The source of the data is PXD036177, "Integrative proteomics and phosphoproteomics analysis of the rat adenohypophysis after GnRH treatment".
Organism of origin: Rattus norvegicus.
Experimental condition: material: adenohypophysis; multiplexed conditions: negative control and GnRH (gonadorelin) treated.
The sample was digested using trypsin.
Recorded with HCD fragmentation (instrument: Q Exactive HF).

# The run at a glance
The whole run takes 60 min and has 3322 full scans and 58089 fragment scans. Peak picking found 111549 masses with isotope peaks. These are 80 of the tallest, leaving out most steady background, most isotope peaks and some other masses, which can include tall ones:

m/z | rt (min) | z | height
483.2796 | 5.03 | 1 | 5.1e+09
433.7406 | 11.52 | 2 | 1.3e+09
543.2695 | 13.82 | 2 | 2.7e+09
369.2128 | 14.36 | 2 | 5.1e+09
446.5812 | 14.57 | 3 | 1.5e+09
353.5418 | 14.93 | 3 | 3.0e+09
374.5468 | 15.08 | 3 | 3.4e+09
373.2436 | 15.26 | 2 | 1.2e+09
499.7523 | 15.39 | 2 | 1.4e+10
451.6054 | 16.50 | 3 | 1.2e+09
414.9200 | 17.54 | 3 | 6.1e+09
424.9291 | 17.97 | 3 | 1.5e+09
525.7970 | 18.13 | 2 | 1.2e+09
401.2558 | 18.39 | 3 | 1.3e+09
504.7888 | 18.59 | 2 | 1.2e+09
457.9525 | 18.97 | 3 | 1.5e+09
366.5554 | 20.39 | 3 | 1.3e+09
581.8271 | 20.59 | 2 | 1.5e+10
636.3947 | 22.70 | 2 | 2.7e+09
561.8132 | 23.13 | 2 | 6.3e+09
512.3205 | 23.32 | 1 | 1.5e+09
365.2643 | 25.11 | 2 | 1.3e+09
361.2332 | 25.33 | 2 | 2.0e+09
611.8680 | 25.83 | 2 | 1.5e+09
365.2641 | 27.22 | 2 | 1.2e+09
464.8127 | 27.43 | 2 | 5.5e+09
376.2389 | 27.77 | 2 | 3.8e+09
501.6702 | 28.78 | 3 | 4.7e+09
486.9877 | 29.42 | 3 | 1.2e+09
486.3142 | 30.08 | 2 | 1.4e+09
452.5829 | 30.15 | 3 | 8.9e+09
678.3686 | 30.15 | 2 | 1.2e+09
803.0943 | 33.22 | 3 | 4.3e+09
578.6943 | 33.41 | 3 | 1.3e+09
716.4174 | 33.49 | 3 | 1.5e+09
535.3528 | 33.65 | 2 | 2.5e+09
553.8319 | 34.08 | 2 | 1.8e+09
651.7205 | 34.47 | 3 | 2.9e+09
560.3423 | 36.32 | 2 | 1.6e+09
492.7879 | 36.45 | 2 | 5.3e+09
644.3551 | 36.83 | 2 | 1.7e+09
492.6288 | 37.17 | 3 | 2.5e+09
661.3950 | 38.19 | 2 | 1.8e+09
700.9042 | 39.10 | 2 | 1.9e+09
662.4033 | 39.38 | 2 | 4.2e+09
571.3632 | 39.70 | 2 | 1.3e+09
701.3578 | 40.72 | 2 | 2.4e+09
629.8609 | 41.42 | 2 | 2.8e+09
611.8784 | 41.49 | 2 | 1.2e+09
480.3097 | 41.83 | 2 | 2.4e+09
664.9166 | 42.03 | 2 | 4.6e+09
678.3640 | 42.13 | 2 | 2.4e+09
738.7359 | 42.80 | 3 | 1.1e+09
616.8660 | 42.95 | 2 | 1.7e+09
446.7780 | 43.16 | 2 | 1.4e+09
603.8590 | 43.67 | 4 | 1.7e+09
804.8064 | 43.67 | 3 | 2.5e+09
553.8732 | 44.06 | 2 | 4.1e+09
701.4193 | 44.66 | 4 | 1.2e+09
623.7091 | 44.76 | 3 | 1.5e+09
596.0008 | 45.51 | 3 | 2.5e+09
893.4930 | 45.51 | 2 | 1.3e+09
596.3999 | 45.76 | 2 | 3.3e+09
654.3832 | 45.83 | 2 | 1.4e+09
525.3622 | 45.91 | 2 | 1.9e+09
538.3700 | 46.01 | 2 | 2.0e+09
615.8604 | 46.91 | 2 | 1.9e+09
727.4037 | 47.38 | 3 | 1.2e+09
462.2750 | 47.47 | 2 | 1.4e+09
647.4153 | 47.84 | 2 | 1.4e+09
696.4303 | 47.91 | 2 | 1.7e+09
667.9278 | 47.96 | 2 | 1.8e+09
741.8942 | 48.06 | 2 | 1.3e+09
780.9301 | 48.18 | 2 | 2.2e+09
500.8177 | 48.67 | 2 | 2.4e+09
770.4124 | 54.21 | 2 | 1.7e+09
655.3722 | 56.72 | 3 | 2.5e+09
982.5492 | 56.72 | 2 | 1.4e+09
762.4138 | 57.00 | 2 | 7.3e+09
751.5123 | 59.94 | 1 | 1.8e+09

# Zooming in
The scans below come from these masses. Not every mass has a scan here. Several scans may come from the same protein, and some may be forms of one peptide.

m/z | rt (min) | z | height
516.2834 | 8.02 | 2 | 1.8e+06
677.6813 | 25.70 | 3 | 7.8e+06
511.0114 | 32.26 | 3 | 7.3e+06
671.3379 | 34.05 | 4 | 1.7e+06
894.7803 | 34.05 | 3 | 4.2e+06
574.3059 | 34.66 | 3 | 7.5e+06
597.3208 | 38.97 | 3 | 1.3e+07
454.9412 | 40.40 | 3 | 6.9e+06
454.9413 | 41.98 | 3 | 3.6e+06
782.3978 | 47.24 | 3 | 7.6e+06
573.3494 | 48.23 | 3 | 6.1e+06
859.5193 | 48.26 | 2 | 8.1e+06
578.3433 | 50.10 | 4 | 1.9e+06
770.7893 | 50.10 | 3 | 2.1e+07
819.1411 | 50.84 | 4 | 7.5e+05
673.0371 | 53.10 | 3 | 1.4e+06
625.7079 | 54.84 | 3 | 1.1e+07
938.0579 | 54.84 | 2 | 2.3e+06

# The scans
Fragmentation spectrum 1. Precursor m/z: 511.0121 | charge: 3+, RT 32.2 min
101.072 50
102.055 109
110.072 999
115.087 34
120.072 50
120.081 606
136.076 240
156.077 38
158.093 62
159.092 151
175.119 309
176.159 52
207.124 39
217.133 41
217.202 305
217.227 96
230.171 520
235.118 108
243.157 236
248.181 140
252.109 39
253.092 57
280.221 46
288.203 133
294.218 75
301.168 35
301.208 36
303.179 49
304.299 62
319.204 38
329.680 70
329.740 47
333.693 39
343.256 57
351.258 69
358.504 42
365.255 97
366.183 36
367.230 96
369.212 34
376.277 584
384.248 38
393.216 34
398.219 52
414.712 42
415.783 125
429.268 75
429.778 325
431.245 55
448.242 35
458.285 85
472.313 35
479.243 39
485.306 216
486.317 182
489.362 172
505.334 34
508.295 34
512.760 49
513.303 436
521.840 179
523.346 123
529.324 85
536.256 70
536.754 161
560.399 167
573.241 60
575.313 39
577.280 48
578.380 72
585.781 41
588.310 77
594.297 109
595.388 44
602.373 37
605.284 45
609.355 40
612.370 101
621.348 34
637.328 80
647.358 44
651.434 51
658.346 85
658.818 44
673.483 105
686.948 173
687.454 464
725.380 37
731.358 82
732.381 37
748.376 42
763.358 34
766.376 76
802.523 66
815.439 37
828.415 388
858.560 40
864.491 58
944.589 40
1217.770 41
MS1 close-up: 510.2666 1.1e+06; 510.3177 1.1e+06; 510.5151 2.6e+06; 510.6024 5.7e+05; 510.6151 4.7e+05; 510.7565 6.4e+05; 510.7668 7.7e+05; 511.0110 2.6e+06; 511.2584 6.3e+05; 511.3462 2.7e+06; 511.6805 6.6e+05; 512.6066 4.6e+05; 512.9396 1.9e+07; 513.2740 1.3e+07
Peaks accounted for:
- 102.055: imm(E)
- 230.171: cleaved tag
- 294.218: b1++
- 329.740: b2++
- 365.255: b3++
- 376.277: y1
- 429.778: b4++
- 486.317: b5++
- 489.362: y2
- 505.334: precursor-NH3+++
- 521.840: b6++
- 560.399: y3
- 578.380: b7++
- 673.483: y4
- 802.523: y5
- 858.560: b4
- 944.589: y7
Candidate: [TMT6plex]-K[TMT6plex]AAELALK[TMT6plex]
Match confidence: 99%
Could also be: -
Protein: Ecm29 proteasome adaptor and scaffold (Ecpas, A0A8I6A123)

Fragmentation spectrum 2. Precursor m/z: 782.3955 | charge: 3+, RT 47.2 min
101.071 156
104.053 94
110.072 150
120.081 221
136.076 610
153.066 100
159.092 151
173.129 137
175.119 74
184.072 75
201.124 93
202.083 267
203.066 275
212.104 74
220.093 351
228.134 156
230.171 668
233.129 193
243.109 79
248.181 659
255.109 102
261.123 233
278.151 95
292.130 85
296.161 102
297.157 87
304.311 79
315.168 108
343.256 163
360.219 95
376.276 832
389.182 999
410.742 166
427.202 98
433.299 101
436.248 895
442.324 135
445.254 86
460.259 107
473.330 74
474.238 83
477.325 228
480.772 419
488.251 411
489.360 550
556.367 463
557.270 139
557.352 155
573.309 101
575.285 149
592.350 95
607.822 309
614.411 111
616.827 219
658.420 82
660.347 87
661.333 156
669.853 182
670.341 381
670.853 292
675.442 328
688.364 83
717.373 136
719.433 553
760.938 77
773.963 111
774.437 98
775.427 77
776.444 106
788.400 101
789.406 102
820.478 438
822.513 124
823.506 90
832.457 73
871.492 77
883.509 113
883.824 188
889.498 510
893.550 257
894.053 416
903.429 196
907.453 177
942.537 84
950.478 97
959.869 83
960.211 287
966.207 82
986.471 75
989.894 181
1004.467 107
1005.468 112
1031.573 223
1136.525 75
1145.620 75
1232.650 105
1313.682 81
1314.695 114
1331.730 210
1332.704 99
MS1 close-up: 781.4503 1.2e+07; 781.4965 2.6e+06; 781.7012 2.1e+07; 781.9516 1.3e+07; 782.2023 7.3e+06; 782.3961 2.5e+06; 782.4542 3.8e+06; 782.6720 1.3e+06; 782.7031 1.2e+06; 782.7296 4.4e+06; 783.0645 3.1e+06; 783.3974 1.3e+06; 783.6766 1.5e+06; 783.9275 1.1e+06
Peaks accounted for:
- 104.053: imm(M)
- 120.081: imm(F)
- 159.092: imm(W)
- 230.171: cleaved tag
- 376.276: y1
- 474.238: b2
- 489.360: y2
- 573.309: b3
- 658.420: y3-NH3
- 660.347: b4
- 675.442: y3
- 717.373: b5
- 788.400: b6
- 789.406: b6 isotope
- 822.513: y4
- 903.429: b7
- 986.471: b8-H2O
- 1004.467: b8
- 1005.468: b8 isotope
Candidate: [TMT6plex]-EDVSGADTMTGNNFWLK[TMT6plex] with an M+2 precursor
Match confidence: 40%
Could also be: [TMT6plex]-EDVSGADTMTGNN[Deamidated]FWLK[TMT6plex] with an M+1 precursor, probability 30%; [TMT6plex]-EDVSGADTMTGN[Deamidated]NFWLK[TMT6plex] with an M+1 precursor, probability 25%
Deamidation and a 13C precursor both add about 1 Da.
Protein: Sorting nexin-4 (Snx4, A0A8I6AAD8)

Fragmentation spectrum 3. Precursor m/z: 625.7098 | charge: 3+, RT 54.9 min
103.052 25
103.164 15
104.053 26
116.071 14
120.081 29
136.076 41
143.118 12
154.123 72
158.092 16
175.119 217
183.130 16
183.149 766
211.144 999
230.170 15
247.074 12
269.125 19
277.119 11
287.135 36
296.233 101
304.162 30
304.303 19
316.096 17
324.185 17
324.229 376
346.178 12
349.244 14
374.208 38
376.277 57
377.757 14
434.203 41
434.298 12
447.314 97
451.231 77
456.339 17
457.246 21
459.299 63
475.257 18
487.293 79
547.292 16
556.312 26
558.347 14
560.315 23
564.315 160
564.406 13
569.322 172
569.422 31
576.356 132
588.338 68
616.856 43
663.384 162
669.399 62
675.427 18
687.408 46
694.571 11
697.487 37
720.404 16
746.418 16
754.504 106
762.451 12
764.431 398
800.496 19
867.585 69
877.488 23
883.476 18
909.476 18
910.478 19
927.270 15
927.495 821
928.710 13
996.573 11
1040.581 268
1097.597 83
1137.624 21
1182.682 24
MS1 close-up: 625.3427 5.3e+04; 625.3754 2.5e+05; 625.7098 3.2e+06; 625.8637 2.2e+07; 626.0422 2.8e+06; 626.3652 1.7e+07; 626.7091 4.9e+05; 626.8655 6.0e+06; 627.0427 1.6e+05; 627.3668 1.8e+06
Peaks accounted for:
- 104.053: imm(M)
- 230.170: cleaved tag
- 376.277: y1
- 447.314: y2
- 456.339: b2
- 558.347: y3-H2O
- 569.422: b3
- 576.356: y3
- 675.427: y4
- 697.487: b4
- 754.504: b5
- 762.451: y5
- 867.585: b6
- 877.488: y6
- 1182.682: b9-H2O
Candidate: [TMT6plex]-LLLQGLMDSVEAK[TMT6plex]
Match confidence: 90%
Could also be: -
Protein: Ecm29 proteasome adaptor and scaffold (Ecpas, A0A8I6A123)

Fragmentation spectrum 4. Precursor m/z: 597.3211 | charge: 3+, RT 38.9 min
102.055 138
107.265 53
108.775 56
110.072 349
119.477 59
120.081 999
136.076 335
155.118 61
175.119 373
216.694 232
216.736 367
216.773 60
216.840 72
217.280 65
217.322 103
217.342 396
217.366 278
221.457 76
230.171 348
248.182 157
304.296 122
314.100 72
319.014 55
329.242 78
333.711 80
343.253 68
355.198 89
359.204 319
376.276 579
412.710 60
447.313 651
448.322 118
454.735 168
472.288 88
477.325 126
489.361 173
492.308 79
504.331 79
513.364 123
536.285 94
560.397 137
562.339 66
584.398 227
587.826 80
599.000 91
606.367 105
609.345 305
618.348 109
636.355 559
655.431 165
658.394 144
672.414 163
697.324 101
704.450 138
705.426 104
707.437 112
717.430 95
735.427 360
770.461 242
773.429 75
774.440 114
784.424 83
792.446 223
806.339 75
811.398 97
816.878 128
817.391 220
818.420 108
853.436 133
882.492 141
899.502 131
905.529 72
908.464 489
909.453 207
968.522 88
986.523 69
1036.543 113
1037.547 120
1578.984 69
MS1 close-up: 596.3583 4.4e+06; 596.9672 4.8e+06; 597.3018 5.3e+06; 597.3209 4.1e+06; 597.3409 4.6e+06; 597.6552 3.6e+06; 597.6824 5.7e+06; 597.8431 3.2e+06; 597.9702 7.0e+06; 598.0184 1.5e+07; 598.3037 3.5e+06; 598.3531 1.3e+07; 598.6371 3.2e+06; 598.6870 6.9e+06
Peaks accounted for:
- 110.072: imm(H)
- 120.081: imm(F)
- 175.119: y1
- 230.171: cleaved tag
- 359.204: y3
- 454.735: y8++
- 472.288: y4
- 609.345: y5
- 618.348: b4-H2O
- 636.355: b4
- 735.427: b5
- 811.398: y7
- 882.492: b6
- 908.464: y8
Candidate: [TMT6plex]-FASTVFPSDHIPSR
Match confidence: 99%
Could also be: -
Protein: Ecm29 proteasome adaptor and scaffold (Ecpas, A0A8I6A123)
Likely interfering peptide: [TMT6plex]-GILAADESTGSIAK[TMT6plex], 3+, precursor 597.68. Ions: y1 376.276, y2 447.313, b3 513.364, y3 560.397, b4 584.398, b5 655.431, y5 704.450, b6 770.461, b7 899.502

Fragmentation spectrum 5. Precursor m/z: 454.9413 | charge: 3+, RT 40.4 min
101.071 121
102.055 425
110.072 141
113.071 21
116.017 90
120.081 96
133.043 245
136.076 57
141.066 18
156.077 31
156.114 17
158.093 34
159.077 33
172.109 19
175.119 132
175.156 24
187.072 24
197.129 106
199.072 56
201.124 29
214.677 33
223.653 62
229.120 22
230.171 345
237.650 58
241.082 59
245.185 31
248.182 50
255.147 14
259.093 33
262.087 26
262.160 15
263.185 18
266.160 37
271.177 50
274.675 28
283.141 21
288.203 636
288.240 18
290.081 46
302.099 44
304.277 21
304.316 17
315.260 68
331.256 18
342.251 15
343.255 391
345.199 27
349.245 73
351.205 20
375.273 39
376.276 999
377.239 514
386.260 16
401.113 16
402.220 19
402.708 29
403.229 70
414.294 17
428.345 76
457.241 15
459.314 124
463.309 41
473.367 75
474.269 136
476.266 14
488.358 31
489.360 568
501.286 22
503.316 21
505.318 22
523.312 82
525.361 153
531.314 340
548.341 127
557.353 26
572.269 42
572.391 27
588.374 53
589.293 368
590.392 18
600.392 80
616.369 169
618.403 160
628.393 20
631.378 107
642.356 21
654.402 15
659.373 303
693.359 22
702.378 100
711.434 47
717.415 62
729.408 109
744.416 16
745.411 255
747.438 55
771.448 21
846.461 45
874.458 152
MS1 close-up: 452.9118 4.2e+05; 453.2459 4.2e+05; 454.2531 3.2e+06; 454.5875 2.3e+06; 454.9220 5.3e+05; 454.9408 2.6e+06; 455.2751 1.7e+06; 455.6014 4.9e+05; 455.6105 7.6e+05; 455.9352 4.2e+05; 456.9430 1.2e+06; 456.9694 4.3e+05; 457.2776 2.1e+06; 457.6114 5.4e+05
Peaks accounted for:
- 102.055: imm(E)
- 133.043: imm(C(cam))
- 230.171: cleaved tag
- 245.185: y2++
- 315.260: a1
- 343.255: b1
- 376.276: y1
- 428.345: a2
- 489.360: y2
- 588.374: a3
- 600.392: y3-H2O
- 616.369: b3
- 618.403: y3
- 717.415: a4
- 745.411: b4
- 846.461: a5
- 874.458: b5
Candidate: [TMT6plex]-LLC[Carbamidomethyl]EELK[TMT6plex]
Match confidence: 45%
Could also be: [TMT6plex]-LIC[Carbamidomethyl]EELK[TMT6plex], probability 45%
Leucine and isoleucine cannot be told apart here.
Protein: SEC24 homolog D, COPII coat complex component (ENSRNOG00000070921, A0A8I6AII2)

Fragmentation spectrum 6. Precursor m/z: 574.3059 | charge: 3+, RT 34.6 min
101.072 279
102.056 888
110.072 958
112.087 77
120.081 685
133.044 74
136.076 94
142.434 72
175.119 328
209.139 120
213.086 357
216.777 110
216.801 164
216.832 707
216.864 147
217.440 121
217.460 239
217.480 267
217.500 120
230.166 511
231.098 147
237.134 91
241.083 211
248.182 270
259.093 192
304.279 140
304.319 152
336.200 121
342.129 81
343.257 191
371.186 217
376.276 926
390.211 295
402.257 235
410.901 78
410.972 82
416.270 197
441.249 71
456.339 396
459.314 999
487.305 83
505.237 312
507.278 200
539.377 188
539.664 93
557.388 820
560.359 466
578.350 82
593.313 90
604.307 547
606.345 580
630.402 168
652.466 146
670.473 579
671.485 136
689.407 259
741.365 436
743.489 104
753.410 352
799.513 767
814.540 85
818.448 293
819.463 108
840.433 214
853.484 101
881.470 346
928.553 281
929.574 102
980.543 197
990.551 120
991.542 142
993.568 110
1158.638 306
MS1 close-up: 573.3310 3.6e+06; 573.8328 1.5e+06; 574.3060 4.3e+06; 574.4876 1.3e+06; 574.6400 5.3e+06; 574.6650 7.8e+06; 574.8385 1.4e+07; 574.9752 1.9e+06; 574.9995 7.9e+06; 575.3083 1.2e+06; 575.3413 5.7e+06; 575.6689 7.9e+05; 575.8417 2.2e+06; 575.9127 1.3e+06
Peaks accounted for:
- 101.072: imm(Q)
- 110.072: imm(H)
- 112.087: imm(R-NH3)
- 120.081: imm(F)
- 136.076: imm(Y)
- 175.119: y1
- 371.186: y6++
- 390.211: y3
- 505.237: y4
- 507.278: b2
- 578.350: a3
- 604.307: y5
- 606.345: b3
- 741.365: y6
- 753.410: b4
- 840.433: y7
- 881.470: b5
- 980.543: b6
Candidate: [TMT6plex]-YNVFQVHVDSQR
Match confidence: 99%
Could also be: -
Protein: SEC24 homolog D, COPII coat complex component (ENSRNOG00000070921, A0A8I6AII2)

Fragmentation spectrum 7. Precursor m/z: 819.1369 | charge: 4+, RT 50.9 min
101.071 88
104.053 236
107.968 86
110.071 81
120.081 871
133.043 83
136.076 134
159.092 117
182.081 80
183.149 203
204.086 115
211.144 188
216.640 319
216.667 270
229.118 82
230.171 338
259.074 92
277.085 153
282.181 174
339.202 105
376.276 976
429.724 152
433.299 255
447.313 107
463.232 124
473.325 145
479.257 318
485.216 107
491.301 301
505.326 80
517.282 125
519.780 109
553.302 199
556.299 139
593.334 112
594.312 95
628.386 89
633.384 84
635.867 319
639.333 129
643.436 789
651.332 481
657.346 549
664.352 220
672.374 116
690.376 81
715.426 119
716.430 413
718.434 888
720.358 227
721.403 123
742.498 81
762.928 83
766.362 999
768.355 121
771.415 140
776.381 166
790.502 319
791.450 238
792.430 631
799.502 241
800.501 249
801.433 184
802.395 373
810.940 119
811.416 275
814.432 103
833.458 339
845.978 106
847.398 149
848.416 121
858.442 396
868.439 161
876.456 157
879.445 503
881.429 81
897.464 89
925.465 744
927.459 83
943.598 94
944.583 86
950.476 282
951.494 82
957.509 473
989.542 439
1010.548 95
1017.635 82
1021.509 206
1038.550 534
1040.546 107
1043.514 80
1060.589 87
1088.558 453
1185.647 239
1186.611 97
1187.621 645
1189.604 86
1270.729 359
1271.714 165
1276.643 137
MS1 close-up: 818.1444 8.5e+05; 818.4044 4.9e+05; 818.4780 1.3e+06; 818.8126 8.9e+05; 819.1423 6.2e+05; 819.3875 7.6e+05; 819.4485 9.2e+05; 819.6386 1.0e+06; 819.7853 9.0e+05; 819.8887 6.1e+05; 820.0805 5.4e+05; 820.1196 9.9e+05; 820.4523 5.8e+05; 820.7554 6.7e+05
Peaks accounted for:
- 104.053: imm(M)
- 120.081: imm(F)
- 133.043: imm(C(cam))
- 230.171: cleaved tag
- 376.276: y1
- 491.301: y2
- 517.282: b3
- 651.332: y3
- 664.352: b4
- 766.362: y4
- 811.416: b5
- 868.439: b6
- 879.445: y5
- 897.464: a7
- 925.465: b7
- 950.476: y6
- 1010.548: a8
- 1021.509: y7
- 1038.550: b8
Candidate: [TMT6plex]-ATDFFGGIFM[Oxidation]NNTTDVEM[Oxidation]AAIDC[Carbamidomethyl]DK[TMT6plex]
Match confidence: 99%
Could also be: -
Protein: SEC24 homolog D, COPII coat complex component (ENSRNOG00000070921, A0A8I6AII2)
Likely interfering peptide: [TMT6plex]-DDVIGEVMVPLAGVDPSTGK[TMT6plex], 3+, precursor 819.78. Ions: y2 433.299, b4 672.374, y5 718.434, y6 833.458, b6 858.442, b7 957.509, y8 989.542, y9 1060.589, b9 1187.621

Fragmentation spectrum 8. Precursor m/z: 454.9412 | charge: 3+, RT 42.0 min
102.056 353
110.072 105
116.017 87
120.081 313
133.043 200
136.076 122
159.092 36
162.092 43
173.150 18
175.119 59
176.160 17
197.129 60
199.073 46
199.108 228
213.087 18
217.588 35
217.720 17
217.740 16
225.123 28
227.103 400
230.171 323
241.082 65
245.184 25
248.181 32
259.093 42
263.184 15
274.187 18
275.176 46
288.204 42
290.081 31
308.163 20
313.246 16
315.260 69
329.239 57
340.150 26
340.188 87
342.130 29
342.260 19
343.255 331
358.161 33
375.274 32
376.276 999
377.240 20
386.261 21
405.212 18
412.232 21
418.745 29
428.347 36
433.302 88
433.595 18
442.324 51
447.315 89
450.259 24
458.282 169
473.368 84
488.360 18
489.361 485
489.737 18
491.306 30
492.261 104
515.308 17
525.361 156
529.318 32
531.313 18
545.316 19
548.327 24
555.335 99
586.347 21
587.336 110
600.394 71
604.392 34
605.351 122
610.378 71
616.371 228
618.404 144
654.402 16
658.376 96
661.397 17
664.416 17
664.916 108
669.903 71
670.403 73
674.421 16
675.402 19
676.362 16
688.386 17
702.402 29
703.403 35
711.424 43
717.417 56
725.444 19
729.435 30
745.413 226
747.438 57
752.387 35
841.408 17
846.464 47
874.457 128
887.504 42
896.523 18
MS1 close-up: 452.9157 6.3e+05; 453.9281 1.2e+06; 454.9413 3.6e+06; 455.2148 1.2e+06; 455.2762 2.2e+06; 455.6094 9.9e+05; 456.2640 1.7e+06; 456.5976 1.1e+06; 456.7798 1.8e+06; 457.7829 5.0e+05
Peaks accounted for:
- 102.056: imm(E)
- 133.043: imm(C(cam))
- 230.171: cleaved tag
- 245.184: y2++
- 315.260: a1
- 343.255: b1
- 376.276: y1
- 428.347: a2
- 489.361: y2
- 600.394: y3-H2O
- 616.371: b3
- 618.404: y3
- 717.417: a4
- 729.435: y4-H2O
- 745.413: b4
- 846.464: a5
- 874.457: b5
Candidate: [TMT6plex]-LLC[Carbamidomethyl]EELK[TMT6plex]
Match confidence: 45%
Could also be: [TMT6plex]-LIC[Carbamidomethyl]EELK[TMT6plex], probability 45%
Leucine and isoleucine cannot be told apart here.
Protein: SEC24 homolog D, COPII coat complex component (ENSRNOG00000070921, A0A8I6AII2)

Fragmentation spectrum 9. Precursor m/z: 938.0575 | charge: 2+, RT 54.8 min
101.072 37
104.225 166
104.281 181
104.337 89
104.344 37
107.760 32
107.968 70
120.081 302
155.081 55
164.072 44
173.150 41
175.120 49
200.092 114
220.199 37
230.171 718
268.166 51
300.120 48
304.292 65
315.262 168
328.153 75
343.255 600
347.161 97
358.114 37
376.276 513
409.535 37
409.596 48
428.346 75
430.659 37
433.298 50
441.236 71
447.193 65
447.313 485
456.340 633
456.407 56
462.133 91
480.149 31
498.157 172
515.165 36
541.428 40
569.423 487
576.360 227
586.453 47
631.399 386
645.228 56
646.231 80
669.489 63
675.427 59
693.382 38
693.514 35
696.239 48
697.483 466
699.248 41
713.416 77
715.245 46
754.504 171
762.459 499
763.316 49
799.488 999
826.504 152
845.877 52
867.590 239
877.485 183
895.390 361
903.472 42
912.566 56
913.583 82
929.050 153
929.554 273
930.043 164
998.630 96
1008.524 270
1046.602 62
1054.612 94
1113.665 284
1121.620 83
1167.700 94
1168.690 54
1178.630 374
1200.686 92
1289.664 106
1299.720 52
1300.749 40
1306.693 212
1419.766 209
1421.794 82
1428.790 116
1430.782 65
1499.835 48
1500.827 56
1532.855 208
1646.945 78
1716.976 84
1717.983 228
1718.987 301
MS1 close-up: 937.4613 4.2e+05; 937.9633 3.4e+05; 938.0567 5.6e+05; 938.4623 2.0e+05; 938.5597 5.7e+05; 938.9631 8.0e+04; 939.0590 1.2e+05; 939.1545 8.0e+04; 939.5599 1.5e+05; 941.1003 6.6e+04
The same neutral mass as scan 3, in a different charge state and at about the same time. Shared peaks include that scan's b5, b6, y1, y2, y3, y4, y5 and y6.
Peaks accounted for:
- 101.072: imm(Q)
- 230.171: cleaved tag
- 315.262: a1
- 343.255: b1
- 376.276: y1
- 428.346: a2
- 447.193: internal-LMDS
- 447.313: y2
- 456.340: b2
- 541.428: a3
- 569.423: b3
- 576.360: y3
- 669.489: a4
- 675.427: y4
- 697.483: b4
- 754.504: b5
- 762.459: y5
- 867.590: b6
- 877.485: y6
- 929.050: precursor-H2O++
- 929.554: precursor-H2O++ isotope
- 998.630: b7
- 1008.524: y7
- 1113.665: b8
- 1121.620: y8
- 1178.630: y9
- 1200.686: b9
- 1289.664: y10-NH3
- 1306.693: y10
- 1419.766: y11
- 1428.790: b11
- 1499.835: b12
- 1500.827: b12 isotope
- 1532.855: y12
Candidate: [TMT6plex]-LLLQGLMDSVEAK[TMT6plex]
Match confidence: 99%
Could also be: -
Protein: Ecm29 proteasome adaptor and scaffold (Ecpas, A0A8I6A123)

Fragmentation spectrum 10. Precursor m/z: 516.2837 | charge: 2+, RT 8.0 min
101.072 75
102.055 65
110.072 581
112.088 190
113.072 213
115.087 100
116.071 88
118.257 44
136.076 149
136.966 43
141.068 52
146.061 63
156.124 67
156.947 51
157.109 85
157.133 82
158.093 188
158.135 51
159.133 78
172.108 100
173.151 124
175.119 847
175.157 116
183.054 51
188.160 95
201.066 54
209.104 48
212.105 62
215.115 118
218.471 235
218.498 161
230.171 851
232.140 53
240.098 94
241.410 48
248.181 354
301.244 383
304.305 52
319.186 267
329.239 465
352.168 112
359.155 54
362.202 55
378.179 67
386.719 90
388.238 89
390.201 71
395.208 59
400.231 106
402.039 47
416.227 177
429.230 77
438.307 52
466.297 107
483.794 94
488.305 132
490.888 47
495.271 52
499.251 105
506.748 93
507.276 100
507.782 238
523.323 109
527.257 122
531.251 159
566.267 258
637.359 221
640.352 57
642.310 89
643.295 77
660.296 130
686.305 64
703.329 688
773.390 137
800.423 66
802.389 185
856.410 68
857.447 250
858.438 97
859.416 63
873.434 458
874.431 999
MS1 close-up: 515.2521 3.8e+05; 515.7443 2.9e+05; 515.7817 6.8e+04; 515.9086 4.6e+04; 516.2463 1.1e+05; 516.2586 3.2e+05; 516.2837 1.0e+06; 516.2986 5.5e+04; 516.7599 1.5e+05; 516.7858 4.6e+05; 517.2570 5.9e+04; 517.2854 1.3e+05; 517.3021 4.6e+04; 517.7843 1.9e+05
Peaks accounted for:
- 110.072: imm(H)
- 112.088: imm(R-NH3)
- 136.076: imm(Y)
- 157.109: y1-H2O
- 158.093: y1-NH3
- 175.119: y1
- 215.115: y2-NH3
- 230.171: cleaved tag
- 232.140: y2
- 301.244: a1
- 319.186: b4++
- 329.239: b1
- 352.168: y6++
- 378.179: y3-NH3
- 395.208: y3
- 429.230: b6++
- 438.307: a2
- 466.297: b2
- 507.276: precursor-H2O++
- 523.323: b3
- 566.267: y5
- 637.359: b4
- 686.305: y6-NH3
- 703.329: y6
- 800.423: b5
- 857.447: b6
Candidate: [TMT6plex]-VHGNYGR
Match confidence: 99%
Could also be: -
Protein: Sorting nexin-4 (Snx4, A0A8I6AAD8)

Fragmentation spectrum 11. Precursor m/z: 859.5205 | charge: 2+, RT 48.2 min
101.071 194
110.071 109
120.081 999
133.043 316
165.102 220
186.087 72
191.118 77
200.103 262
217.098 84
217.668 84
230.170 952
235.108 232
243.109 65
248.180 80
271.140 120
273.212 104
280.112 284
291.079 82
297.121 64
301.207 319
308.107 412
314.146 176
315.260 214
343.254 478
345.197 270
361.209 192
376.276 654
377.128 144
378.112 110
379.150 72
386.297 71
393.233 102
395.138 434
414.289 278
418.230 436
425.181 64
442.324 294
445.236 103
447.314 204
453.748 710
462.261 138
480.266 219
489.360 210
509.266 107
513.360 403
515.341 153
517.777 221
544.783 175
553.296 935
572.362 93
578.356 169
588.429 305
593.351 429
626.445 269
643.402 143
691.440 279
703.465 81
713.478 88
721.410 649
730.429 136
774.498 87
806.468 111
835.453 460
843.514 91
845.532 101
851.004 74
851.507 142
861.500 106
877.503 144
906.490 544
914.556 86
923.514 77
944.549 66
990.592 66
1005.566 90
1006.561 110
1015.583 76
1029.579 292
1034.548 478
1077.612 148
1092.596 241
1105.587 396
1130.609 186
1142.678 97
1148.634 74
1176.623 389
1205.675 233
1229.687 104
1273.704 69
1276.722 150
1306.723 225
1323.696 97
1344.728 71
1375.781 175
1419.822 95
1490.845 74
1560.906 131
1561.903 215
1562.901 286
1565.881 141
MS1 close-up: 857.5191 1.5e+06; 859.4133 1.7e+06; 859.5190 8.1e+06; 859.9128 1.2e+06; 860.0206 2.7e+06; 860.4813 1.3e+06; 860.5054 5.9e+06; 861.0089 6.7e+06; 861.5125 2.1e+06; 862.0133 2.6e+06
Peaks accounted for:
- 133.043: imm(C(cam))
- 230.170: cleaved tag
- 315.260: a1
- 343.254: b1
- 376.276: y1
- 442.324: b2
- 489.360: y2
- 513.360: b3
- 588.429: y3
- 626.445: b4
- 713.478: b5
- 774.498: y5
- 845.532: y6
- 851.004: precursor-NH3++
- 851.507: precursor-NH3++ isotope
- 944.549: b7
- 1005.566: y7
- 1006.561: y7 isotope
- 1015.583: b8
- 1092.596: y8
- 1130.609: b9
- 1205.675: y9
- 1229.687: b10
- 1276.722: y10
- 1375.781: y11
Candidate: [TMT6plex]-IVAISC[Carbamidomethyl]AADVLK[TMT6plex]
Match confidence: 99%
Could also be: -
Protein: Ecm29 proteasome adaptor and scaffold (Ecpas, A0A8I6A123)
Likely interfering peptide: [TMT6plex]-AITGASLADIMAK[TMT6plex], 2+, precursor 860.51. Ions: y2 447.314, b3 515.341, b4 572.362, y3 578.356, b5 643.402, y4 691.440, b6 730.429, y5 806.468, b7 843.514, y6 877.503, b8 914.556, y7 990.592, b9 1029.579, b11 1273.704, y11 1306.723

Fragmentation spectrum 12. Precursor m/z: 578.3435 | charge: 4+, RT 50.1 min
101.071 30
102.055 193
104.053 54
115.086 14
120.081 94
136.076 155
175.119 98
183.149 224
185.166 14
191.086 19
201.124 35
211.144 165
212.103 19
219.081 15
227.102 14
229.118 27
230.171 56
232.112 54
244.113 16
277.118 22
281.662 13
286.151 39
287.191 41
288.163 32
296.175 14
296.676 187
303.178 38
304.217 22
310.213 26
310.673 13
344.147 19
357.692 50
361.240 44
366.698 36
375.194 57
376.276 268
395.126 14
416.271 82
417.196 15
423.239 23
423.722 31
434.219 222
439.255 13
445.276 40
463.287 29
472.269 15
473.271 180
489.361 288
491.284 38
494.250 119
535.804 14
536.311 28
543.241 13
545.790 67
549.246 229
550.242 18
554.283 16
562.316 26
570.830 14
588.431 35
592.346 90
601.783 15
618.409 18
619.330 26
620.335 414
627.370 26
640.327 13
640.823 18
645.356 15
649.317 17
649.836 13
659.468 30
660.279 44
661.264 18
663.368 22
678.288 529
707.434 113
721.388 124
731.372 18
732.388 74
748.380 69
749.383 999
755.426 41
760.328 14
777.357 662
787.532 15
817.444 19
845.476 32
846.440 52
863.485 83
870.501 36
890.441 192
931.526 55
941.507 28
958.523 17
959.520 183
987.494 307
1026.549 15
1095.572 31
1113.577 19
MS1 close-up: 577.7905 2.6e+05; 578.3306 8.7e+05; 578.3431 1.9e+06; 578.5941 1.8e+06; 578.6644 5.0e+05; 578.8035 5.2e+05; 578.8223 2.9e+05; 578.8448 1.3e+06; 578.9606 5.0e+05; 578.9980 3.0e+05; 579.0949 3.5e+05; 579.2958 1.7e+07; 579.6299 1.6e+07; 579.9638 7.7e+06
Peaks accounted for:
- 101.071: imm(Q)
- 102.055: imm(E)
- 230.171: cleaved tag
- 376.276: y1
- 416.271: b2
- 489.361: y2
- 588.431: y3
- 627.370: b4
- 659.468: y4
- 755.426: b5
- 787.532: y5
Candidate: [TMT6plex]-SVPNQPTTNEILQAVLK[TMT6plex]
Match confidence: 90%
Could also be: -
Protein: Ecm29 proteasome adaptor and scaffold (Ecpas, A0A8I6A123)
Likely interfering peptide: [TMT6plex]-GWFEPLVEDMQR, 3+, precursor 579.30. Ions: y1 175.119, y2 303.178, y3 434.219, b2 473.271, y4 549.246, y5 678.288, b4 749.383, y6 777.357, b5 846.440, y7 890.441, b6 959.520, y8 987.494

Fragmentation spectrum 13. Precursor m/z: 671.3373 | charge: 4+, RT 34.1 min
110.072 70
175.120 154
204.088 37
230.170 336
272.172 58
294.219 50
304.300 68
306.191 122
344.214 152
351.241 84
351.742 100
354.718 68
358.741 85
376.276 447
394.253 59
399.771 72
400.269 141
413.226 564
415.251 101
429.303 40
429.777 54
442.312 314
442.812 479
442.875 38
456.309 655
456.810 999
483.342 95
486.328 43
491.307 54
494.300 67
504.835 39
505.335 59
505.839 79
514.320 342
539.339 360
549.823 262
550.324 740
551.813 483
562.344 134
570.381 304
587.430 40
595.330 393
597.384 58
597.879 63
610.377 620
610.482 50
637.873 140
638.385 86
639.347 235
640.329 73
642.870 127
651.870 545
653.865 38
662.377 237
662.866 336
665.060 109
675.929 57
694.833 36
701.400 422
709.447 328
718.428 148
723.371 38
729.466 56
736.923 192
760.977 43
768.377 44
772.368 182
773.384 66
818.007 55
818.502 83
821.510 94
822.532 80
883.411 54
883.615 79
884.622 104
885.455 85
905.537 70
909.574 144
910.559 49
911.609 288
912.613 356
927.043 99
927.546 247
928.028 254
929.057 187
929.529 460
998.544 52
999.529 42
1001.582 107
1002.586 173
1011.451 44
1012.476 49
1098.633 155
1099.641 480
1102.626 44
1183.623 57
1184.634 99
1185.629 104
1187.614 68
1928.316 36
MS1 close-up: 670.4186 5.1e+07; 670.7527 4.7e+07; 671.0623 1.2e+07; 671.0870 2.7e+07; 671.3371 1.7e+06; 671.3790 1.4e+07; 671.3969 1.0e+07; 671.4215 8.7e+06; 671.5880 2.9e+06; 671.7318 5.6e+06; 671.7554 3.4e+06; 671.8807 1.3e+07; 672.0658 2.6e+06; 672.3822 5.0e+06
Peaks accounted for:
- 110.072: imm(H)
- 175.120: y1
- 230.170: cleaved tag
- 272.172: y2
- 415.251: b2
- 486.328: a3
- 514.320: b3
- 768.377: y7
- 821.510: b6
- 883.411: y8
Candidate: [TMT6plex]-GQVPPLVTTEC[Carbamidomethyl]M[Oxidation]IQDQGHSSPR
Match confidence: 90%
Could also be: -
Protein: SEC24 homolog D, COPII coat complex component (ENSRNOG00000070921, A0A8I6AII2)
Likely interfering peptide: [TMT6plex]-K[TMT6plex]NPLPPSVGVADK[TMT6plex], 3+, precursor 670.42. Ions: y1 376.276, y2 491.307, y3 562.344, y5 718.428, b4 911.609, y8 1001.582, y9 1098.633

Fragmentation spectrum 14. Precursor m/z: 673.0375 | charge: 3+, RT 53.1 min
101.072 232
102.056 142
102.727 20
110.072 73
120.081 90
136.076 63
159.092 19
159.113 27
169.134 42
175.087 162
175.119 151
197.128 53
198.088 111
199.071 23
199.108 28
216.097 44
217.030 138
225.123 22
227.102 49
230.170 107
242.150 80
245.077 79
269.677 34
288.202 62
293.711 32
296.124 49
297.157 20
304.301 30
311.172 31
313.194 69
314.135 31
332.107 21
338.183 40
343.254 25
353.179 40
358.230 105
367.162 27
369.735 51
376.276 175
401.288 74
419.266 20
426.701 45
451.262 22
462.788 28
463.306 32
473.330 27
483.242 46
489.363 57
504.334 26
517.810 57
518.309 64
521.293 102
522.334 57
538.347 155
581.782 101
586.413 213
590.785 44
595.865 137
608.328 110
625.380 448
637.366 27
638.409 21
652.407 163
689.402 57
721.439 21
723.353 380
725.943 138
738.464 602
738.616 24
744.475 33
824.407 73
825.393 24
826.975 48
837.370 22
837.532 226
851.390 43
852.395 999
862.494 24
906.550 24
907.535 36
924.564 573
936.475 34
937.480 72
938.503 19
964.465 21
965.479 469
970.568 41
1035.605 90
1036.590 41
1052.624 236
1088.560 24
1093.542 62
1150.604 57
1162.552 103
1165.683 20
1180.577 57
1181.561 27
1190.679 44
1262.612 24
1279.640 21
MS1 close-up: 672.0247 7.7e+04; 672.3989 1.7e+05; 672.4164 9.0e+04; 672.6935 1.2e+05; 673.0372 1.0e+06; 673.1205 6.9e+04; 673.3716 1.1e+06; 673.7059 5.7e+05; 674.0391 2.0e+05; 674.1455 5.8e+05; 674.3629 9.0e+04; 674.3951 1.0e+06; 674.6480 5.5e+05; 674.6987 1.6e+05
Peaks accounted for:
- 101.072: imm(Q)
- 102.056: imm(E)
- 110.072: imm(H)
- 136.076: imm(Y)
- 175.119: y1
- 198.088: internal-QS-H2O
- 216.097: internal-QS
- 230.170: cleaved tag
- 242.150: internal-LQ
- 245.077: internal-DE
- 269.677: y4++
- 288.202: y2
- 313.194: y5++
- 332.107: internal-SDE
- 338.183: internal-ISH
- 358.230: b1
- 369.735: y6++
- 401.288: y3
- 419.266: y7++
- 462.788: y8++
- 517.810: y9-H2O++
- 518.309: y9-H2O++ isotope
- 521.293: b2
- 538.347: y4
- 608.328: b3
- 625.380: y5
- 721.439: y6-NH3
- 723.353: b4
- 738.464: y6
- 837.532: y7
- 852.395: b5
- 906.550: y8-H2O
- 907.535: y8-NH3
- 924.564: y8
- 937.480: a6
- 965.479: b6
- 1035.605: y9-NH3
- 1052.624: y9
- 1093.542: b7
- 1162.552: b8-H2O
- 1180.577: b8
- 1262.612: b9-NH3
- 1279.640: b9
Candidate: [TMT6plex]-QYSDELQSVISHLLR
Match confidence: 99%
Could also be: -
Protein: Sorting nexin-4 (Snx4, A0A8I6AAD8)

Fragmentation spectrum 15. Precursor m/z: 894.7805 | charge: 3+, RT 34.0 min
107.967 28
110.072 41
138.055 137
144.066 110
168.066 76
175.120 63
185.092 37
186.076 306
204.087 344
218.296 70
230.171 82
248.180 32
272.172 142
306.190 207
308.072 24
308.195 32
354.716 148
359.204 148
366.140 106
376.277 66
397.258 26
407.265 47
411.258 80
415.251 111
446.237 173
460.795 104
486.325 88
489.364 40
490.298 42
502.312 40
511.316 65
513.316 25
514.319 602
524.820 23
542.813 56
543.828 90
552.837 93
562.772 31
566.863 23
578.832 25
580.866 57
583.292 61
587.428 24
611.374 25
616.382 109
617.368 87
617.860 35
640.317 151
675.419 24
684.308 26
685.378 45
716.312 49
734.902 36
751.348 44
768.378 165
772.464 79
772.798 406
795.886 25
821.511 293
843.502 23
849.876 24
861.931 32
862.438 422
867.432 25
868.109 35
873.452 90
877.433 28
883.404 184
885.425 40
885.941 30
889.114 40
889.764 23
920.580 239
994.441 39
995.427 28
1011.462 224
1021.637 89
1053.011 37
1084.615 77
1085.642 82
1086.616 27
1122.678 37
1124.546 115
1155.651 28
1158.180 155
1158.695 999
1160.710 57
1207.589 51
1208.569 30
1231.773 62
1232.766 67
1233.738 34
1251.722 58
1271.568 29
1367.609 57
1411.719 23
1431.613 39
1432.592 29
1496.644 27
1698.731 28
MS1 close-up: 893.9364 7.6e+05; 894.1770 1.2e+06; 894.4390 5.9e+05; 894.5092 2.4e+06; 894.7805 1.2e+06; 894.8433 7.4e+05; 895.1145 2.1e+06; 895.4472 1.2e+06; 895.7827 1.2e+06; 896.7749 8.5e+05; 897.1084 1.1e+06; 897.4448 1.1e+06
Same neutral mass as scan 13, at another charge and at about the same time. Shared peaks include scan 13's b2, b3, b6, y1, y2, y7 and y8.
Peaks accounted for:
- 110.072: imm(H)
- 175.120: y1
- 230.171: cleaved tag
- 272.172: y2
- 308.195: internal-PPL
- 359.204: y3
- 407.265: internal-VPPL
- 415.251: b2
- 446.237: y4
- 486.325: a3
- 514.319: b3
- 562.772: y10++
- 583.292: y5
- 611.374: b4
- 640.317: y6
- 684.308: y12-CH4SO++
- 716.312: y12++
- 751.348: y7-NH3
- 768.378: y7
- 821.511: b6
- 873.452: precursor-CH4SO+++
- 883.404: y8
- 889.114: precursor-NH3+++
- 920.580: b7
- 994.441: y9-NH3
- 1011.462: y9
- 1021.637: b8
- 1122.678: b9
- 1124.546: y10
- 1207.589: y11-CH4SO
- 1251.722: b10
- 1367.609: y12-CH4SO
- 1431.613: y12
Candidate: [TMT6plex]-GQVPPLVTTEC[Carbamidomethyl]M[Oxidation]IQDQGHSSPR
Match confidence: 99%
Could also be: -
Protein: SEC24 homolog D, COPII coat complex component (ENSRNOG00000070921, A0A8I6AII2)

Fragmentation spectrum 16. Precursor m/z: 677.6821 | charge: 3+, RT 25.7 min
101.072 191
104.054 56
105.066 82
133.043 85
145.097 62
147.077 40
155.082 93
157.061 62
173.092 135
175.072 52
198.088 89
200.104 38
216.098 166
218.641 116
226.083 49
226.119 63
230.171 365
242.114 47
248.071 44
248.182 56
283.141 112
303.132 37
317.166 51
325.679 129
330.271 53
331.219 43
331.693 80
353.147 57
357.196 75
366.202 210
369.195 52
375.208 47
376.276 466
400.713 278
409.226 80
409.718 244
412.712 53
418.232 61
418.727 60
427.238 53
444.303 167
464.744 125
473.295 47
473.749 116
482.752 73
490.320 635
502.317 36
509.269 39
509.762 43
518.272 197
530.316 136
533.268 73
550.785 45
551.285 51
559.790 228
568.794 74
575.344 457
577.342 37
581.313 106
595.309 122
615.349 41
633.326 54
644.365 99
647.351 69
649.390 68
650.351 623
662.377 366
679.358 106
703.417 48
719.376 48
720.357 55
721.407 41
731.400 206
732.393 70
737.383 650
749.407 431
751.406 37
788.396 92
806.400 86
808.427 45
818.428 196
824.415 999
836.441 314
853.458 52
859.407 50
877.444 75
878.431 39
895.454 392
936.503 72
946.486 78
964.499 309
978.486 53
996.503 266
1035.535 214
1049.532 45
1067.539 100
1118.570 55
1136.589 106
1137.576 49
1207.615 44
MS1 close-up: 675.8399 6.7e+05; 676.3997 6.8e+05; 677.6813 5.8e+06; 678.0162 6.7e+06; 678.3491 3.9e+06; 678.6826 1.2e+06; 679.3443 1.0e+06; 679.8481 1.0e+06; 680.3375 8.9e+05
Peaks accounted for:
- 101.072: imm(Q)
- 104.054: imm(M)
- 133.043: imm(C(cam))
- 145.097: internal-AT-CO
- 147.077: internal-SS-CO
- 155.082: internal-AT-H2O
- 157.061: internal-SS-H2O
- 173.092: internal-AT
- 175.072: internal-SS
- 198.088: internal-SQ-H2O
- 200.104: internal-QA
- 216.098: internal-SQ
- 230.171: cleaved tag
- 248.071: internal-SC[Carbamidomethyl]
- 303.132: internal-SSQ
- 317.166: y3-NH3++
- 325.679: y3++
- 331.219: b1
- 369.195: y4++
- 376.276: y1
- 412.712: y5++
- 444.303: b2
- 473.295: y2-NH3
- 490.320: y2
- 575.344: b3
- 633.326: y3-NH3
- 644.365: b4-H2O
- 650.351: y3
- 662.377: b4
- 719.376: y4-H2O
- 720.357: y4-NH3
- 731.400: b5-H2O
- 737.383: y4
- 749.407: b5
- 806.400: y5-H2O
- 818.428: b6-H2O
- 824.415: y5
- 836.441: b6
- 877.444: y6-H2O
- 878.431: y6-NH3
- 895.454: y6
- 936.503: a7
- 946.486: b7-H2O
- 964.499: b7
- 978.486: y7-H2O
- 996.503: y7
- 1035.535: b8
- 1049.532: y8-H2O
- 1067.539: y8
- 1118.570: b9-H2O
- 1136.589: b9
- 1207.615: b10
Candidate: [TMT6plex]-TLMSSSQATASSC[Carbamidomethyl]NK[TMT6plex]
Match confidence: 99%
Could also be: -
Protein: Ecm29 proteasome adaptor and scaffold (Ecpas, A0A8I6A123)

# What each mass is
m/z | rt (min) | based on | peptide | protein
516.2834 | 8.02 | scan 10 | [TMT6plex]-VHGNYGR | Snx4
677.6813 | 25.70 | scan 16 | [TMT6plex]-TLMSSSQATASSC[Carbamidomethyl]NK[TMT6plex] | Ecpas
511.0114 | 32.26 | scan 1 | [TMT6plex]-K[TMT6plex]AAELALK[TMT6plex] | Ecpas
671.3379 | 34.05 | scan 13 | [TMT6plex]-GQVPPLVTTEC[Carbamidomethyl]M[Oxidation]IQDQGHSSPR | SEC24 homolog D, COPII coat complex component (A0A8I6AII2)
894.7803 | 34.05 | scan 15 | [TMT6plex]-GQVPPLVTTEC[Carbamidomethyl]M[Oxidation]IQDQGHSSPR | SEC24 homolog D, COPII coat complex component (A0A8I6AII2)
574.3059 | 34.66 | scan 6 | [TMT6plex]-YNVFQVHVDSQR | SEC24 homolog D, COPII coat complex component (A0A8I6AII2)
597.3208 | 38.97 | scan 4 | [TMT6plex]-FASTVFPSDHIPSR | Ecpas
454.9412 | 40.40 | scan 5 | [TMT6plex]-LLC[Carbamidomethyl]EELK[TMT6plex] (I or L uncertain) | SEC24 homolog D, COPII coat complex component (A0A8I6AII2)
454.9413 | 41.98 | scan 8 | [TMT6plex]-LLC[Carbamidomethyl]EELK[TMT6plex] (I or L uncertain) | SEC24 homolog D, COPII coat complex component (A0A8I6AII2)
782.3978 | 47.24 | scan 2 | [TMT6plex]-EDVSGADTMTGNNFWLK[TMT6plex] with an M+2 precursor (uncertain) | Snx4
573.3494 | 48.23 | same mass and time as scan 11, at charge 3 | [TMT6plex]-IVAISC[Carbamidomethyl]AADVLK[TMT6plex] | Ecpas
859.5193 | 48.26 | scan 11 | [TMT6plex]-IVAISC[Carbamidomethyl]AADVLK[TMT6plex] | Ecpas
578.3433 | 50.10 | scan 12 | [TMT6plex]-SVPNQPTTNEILQAVLK[TMT6plex] | Ecpas
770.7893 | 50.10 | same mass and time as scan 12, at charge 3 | [TMT6plex]-SVPNQPTTNEILQAVLK[TMT6plex] | Ecpas
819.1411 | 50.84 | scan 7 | [TMT6plex]-ATDFFGGIFM[Oxidation]NNTTDVEM[Oxidation]AAIDC[Carbamidomethyl]DK[TMT6plex] | SEC24 homolog D, COPII coat complex component (A0A8I6AII2)
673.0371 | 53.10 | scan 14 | [TMT6plex]-QYSDELQSVISHLLR | Snx4
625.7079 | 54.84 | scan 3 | [TMT6plex]-LLLQGLMDSVEAK[TMT6plex] | Ecpas
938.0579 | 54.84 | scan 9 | [TMT6plex]-LLLQGLMDSVEAK[TMT6plex] | Ecpas

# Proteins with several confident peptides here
- Scans 1, 3, 4, 9, 11, 12 and 16: 6 peptides of Ecm29 proteasome adaptor and scaffold (Ecpas, A0A8I6A123). These scans cover residues 542-555, 671-685, 919-931, 1261-1268, 1645-1661 and 1672-1683 of its 1884 residues.
- Scans 2, 10 and 14: 3 peptides of Sorting nexin-4 (Snx4, A0A8I6AAD8). These scans cover residues 40-56, 225-239 and 254-260 of its 461 residues.
- Scans 5, 6, 7, 8, 13 and 15: 4 peptides of SEC24 homolog D, COPII coat complex component (ENSRNOG00000070921, A0A8I6AII2). These scans cover residues 309-330, 480-486, 681-692 and 721-745 of its 1052 residues.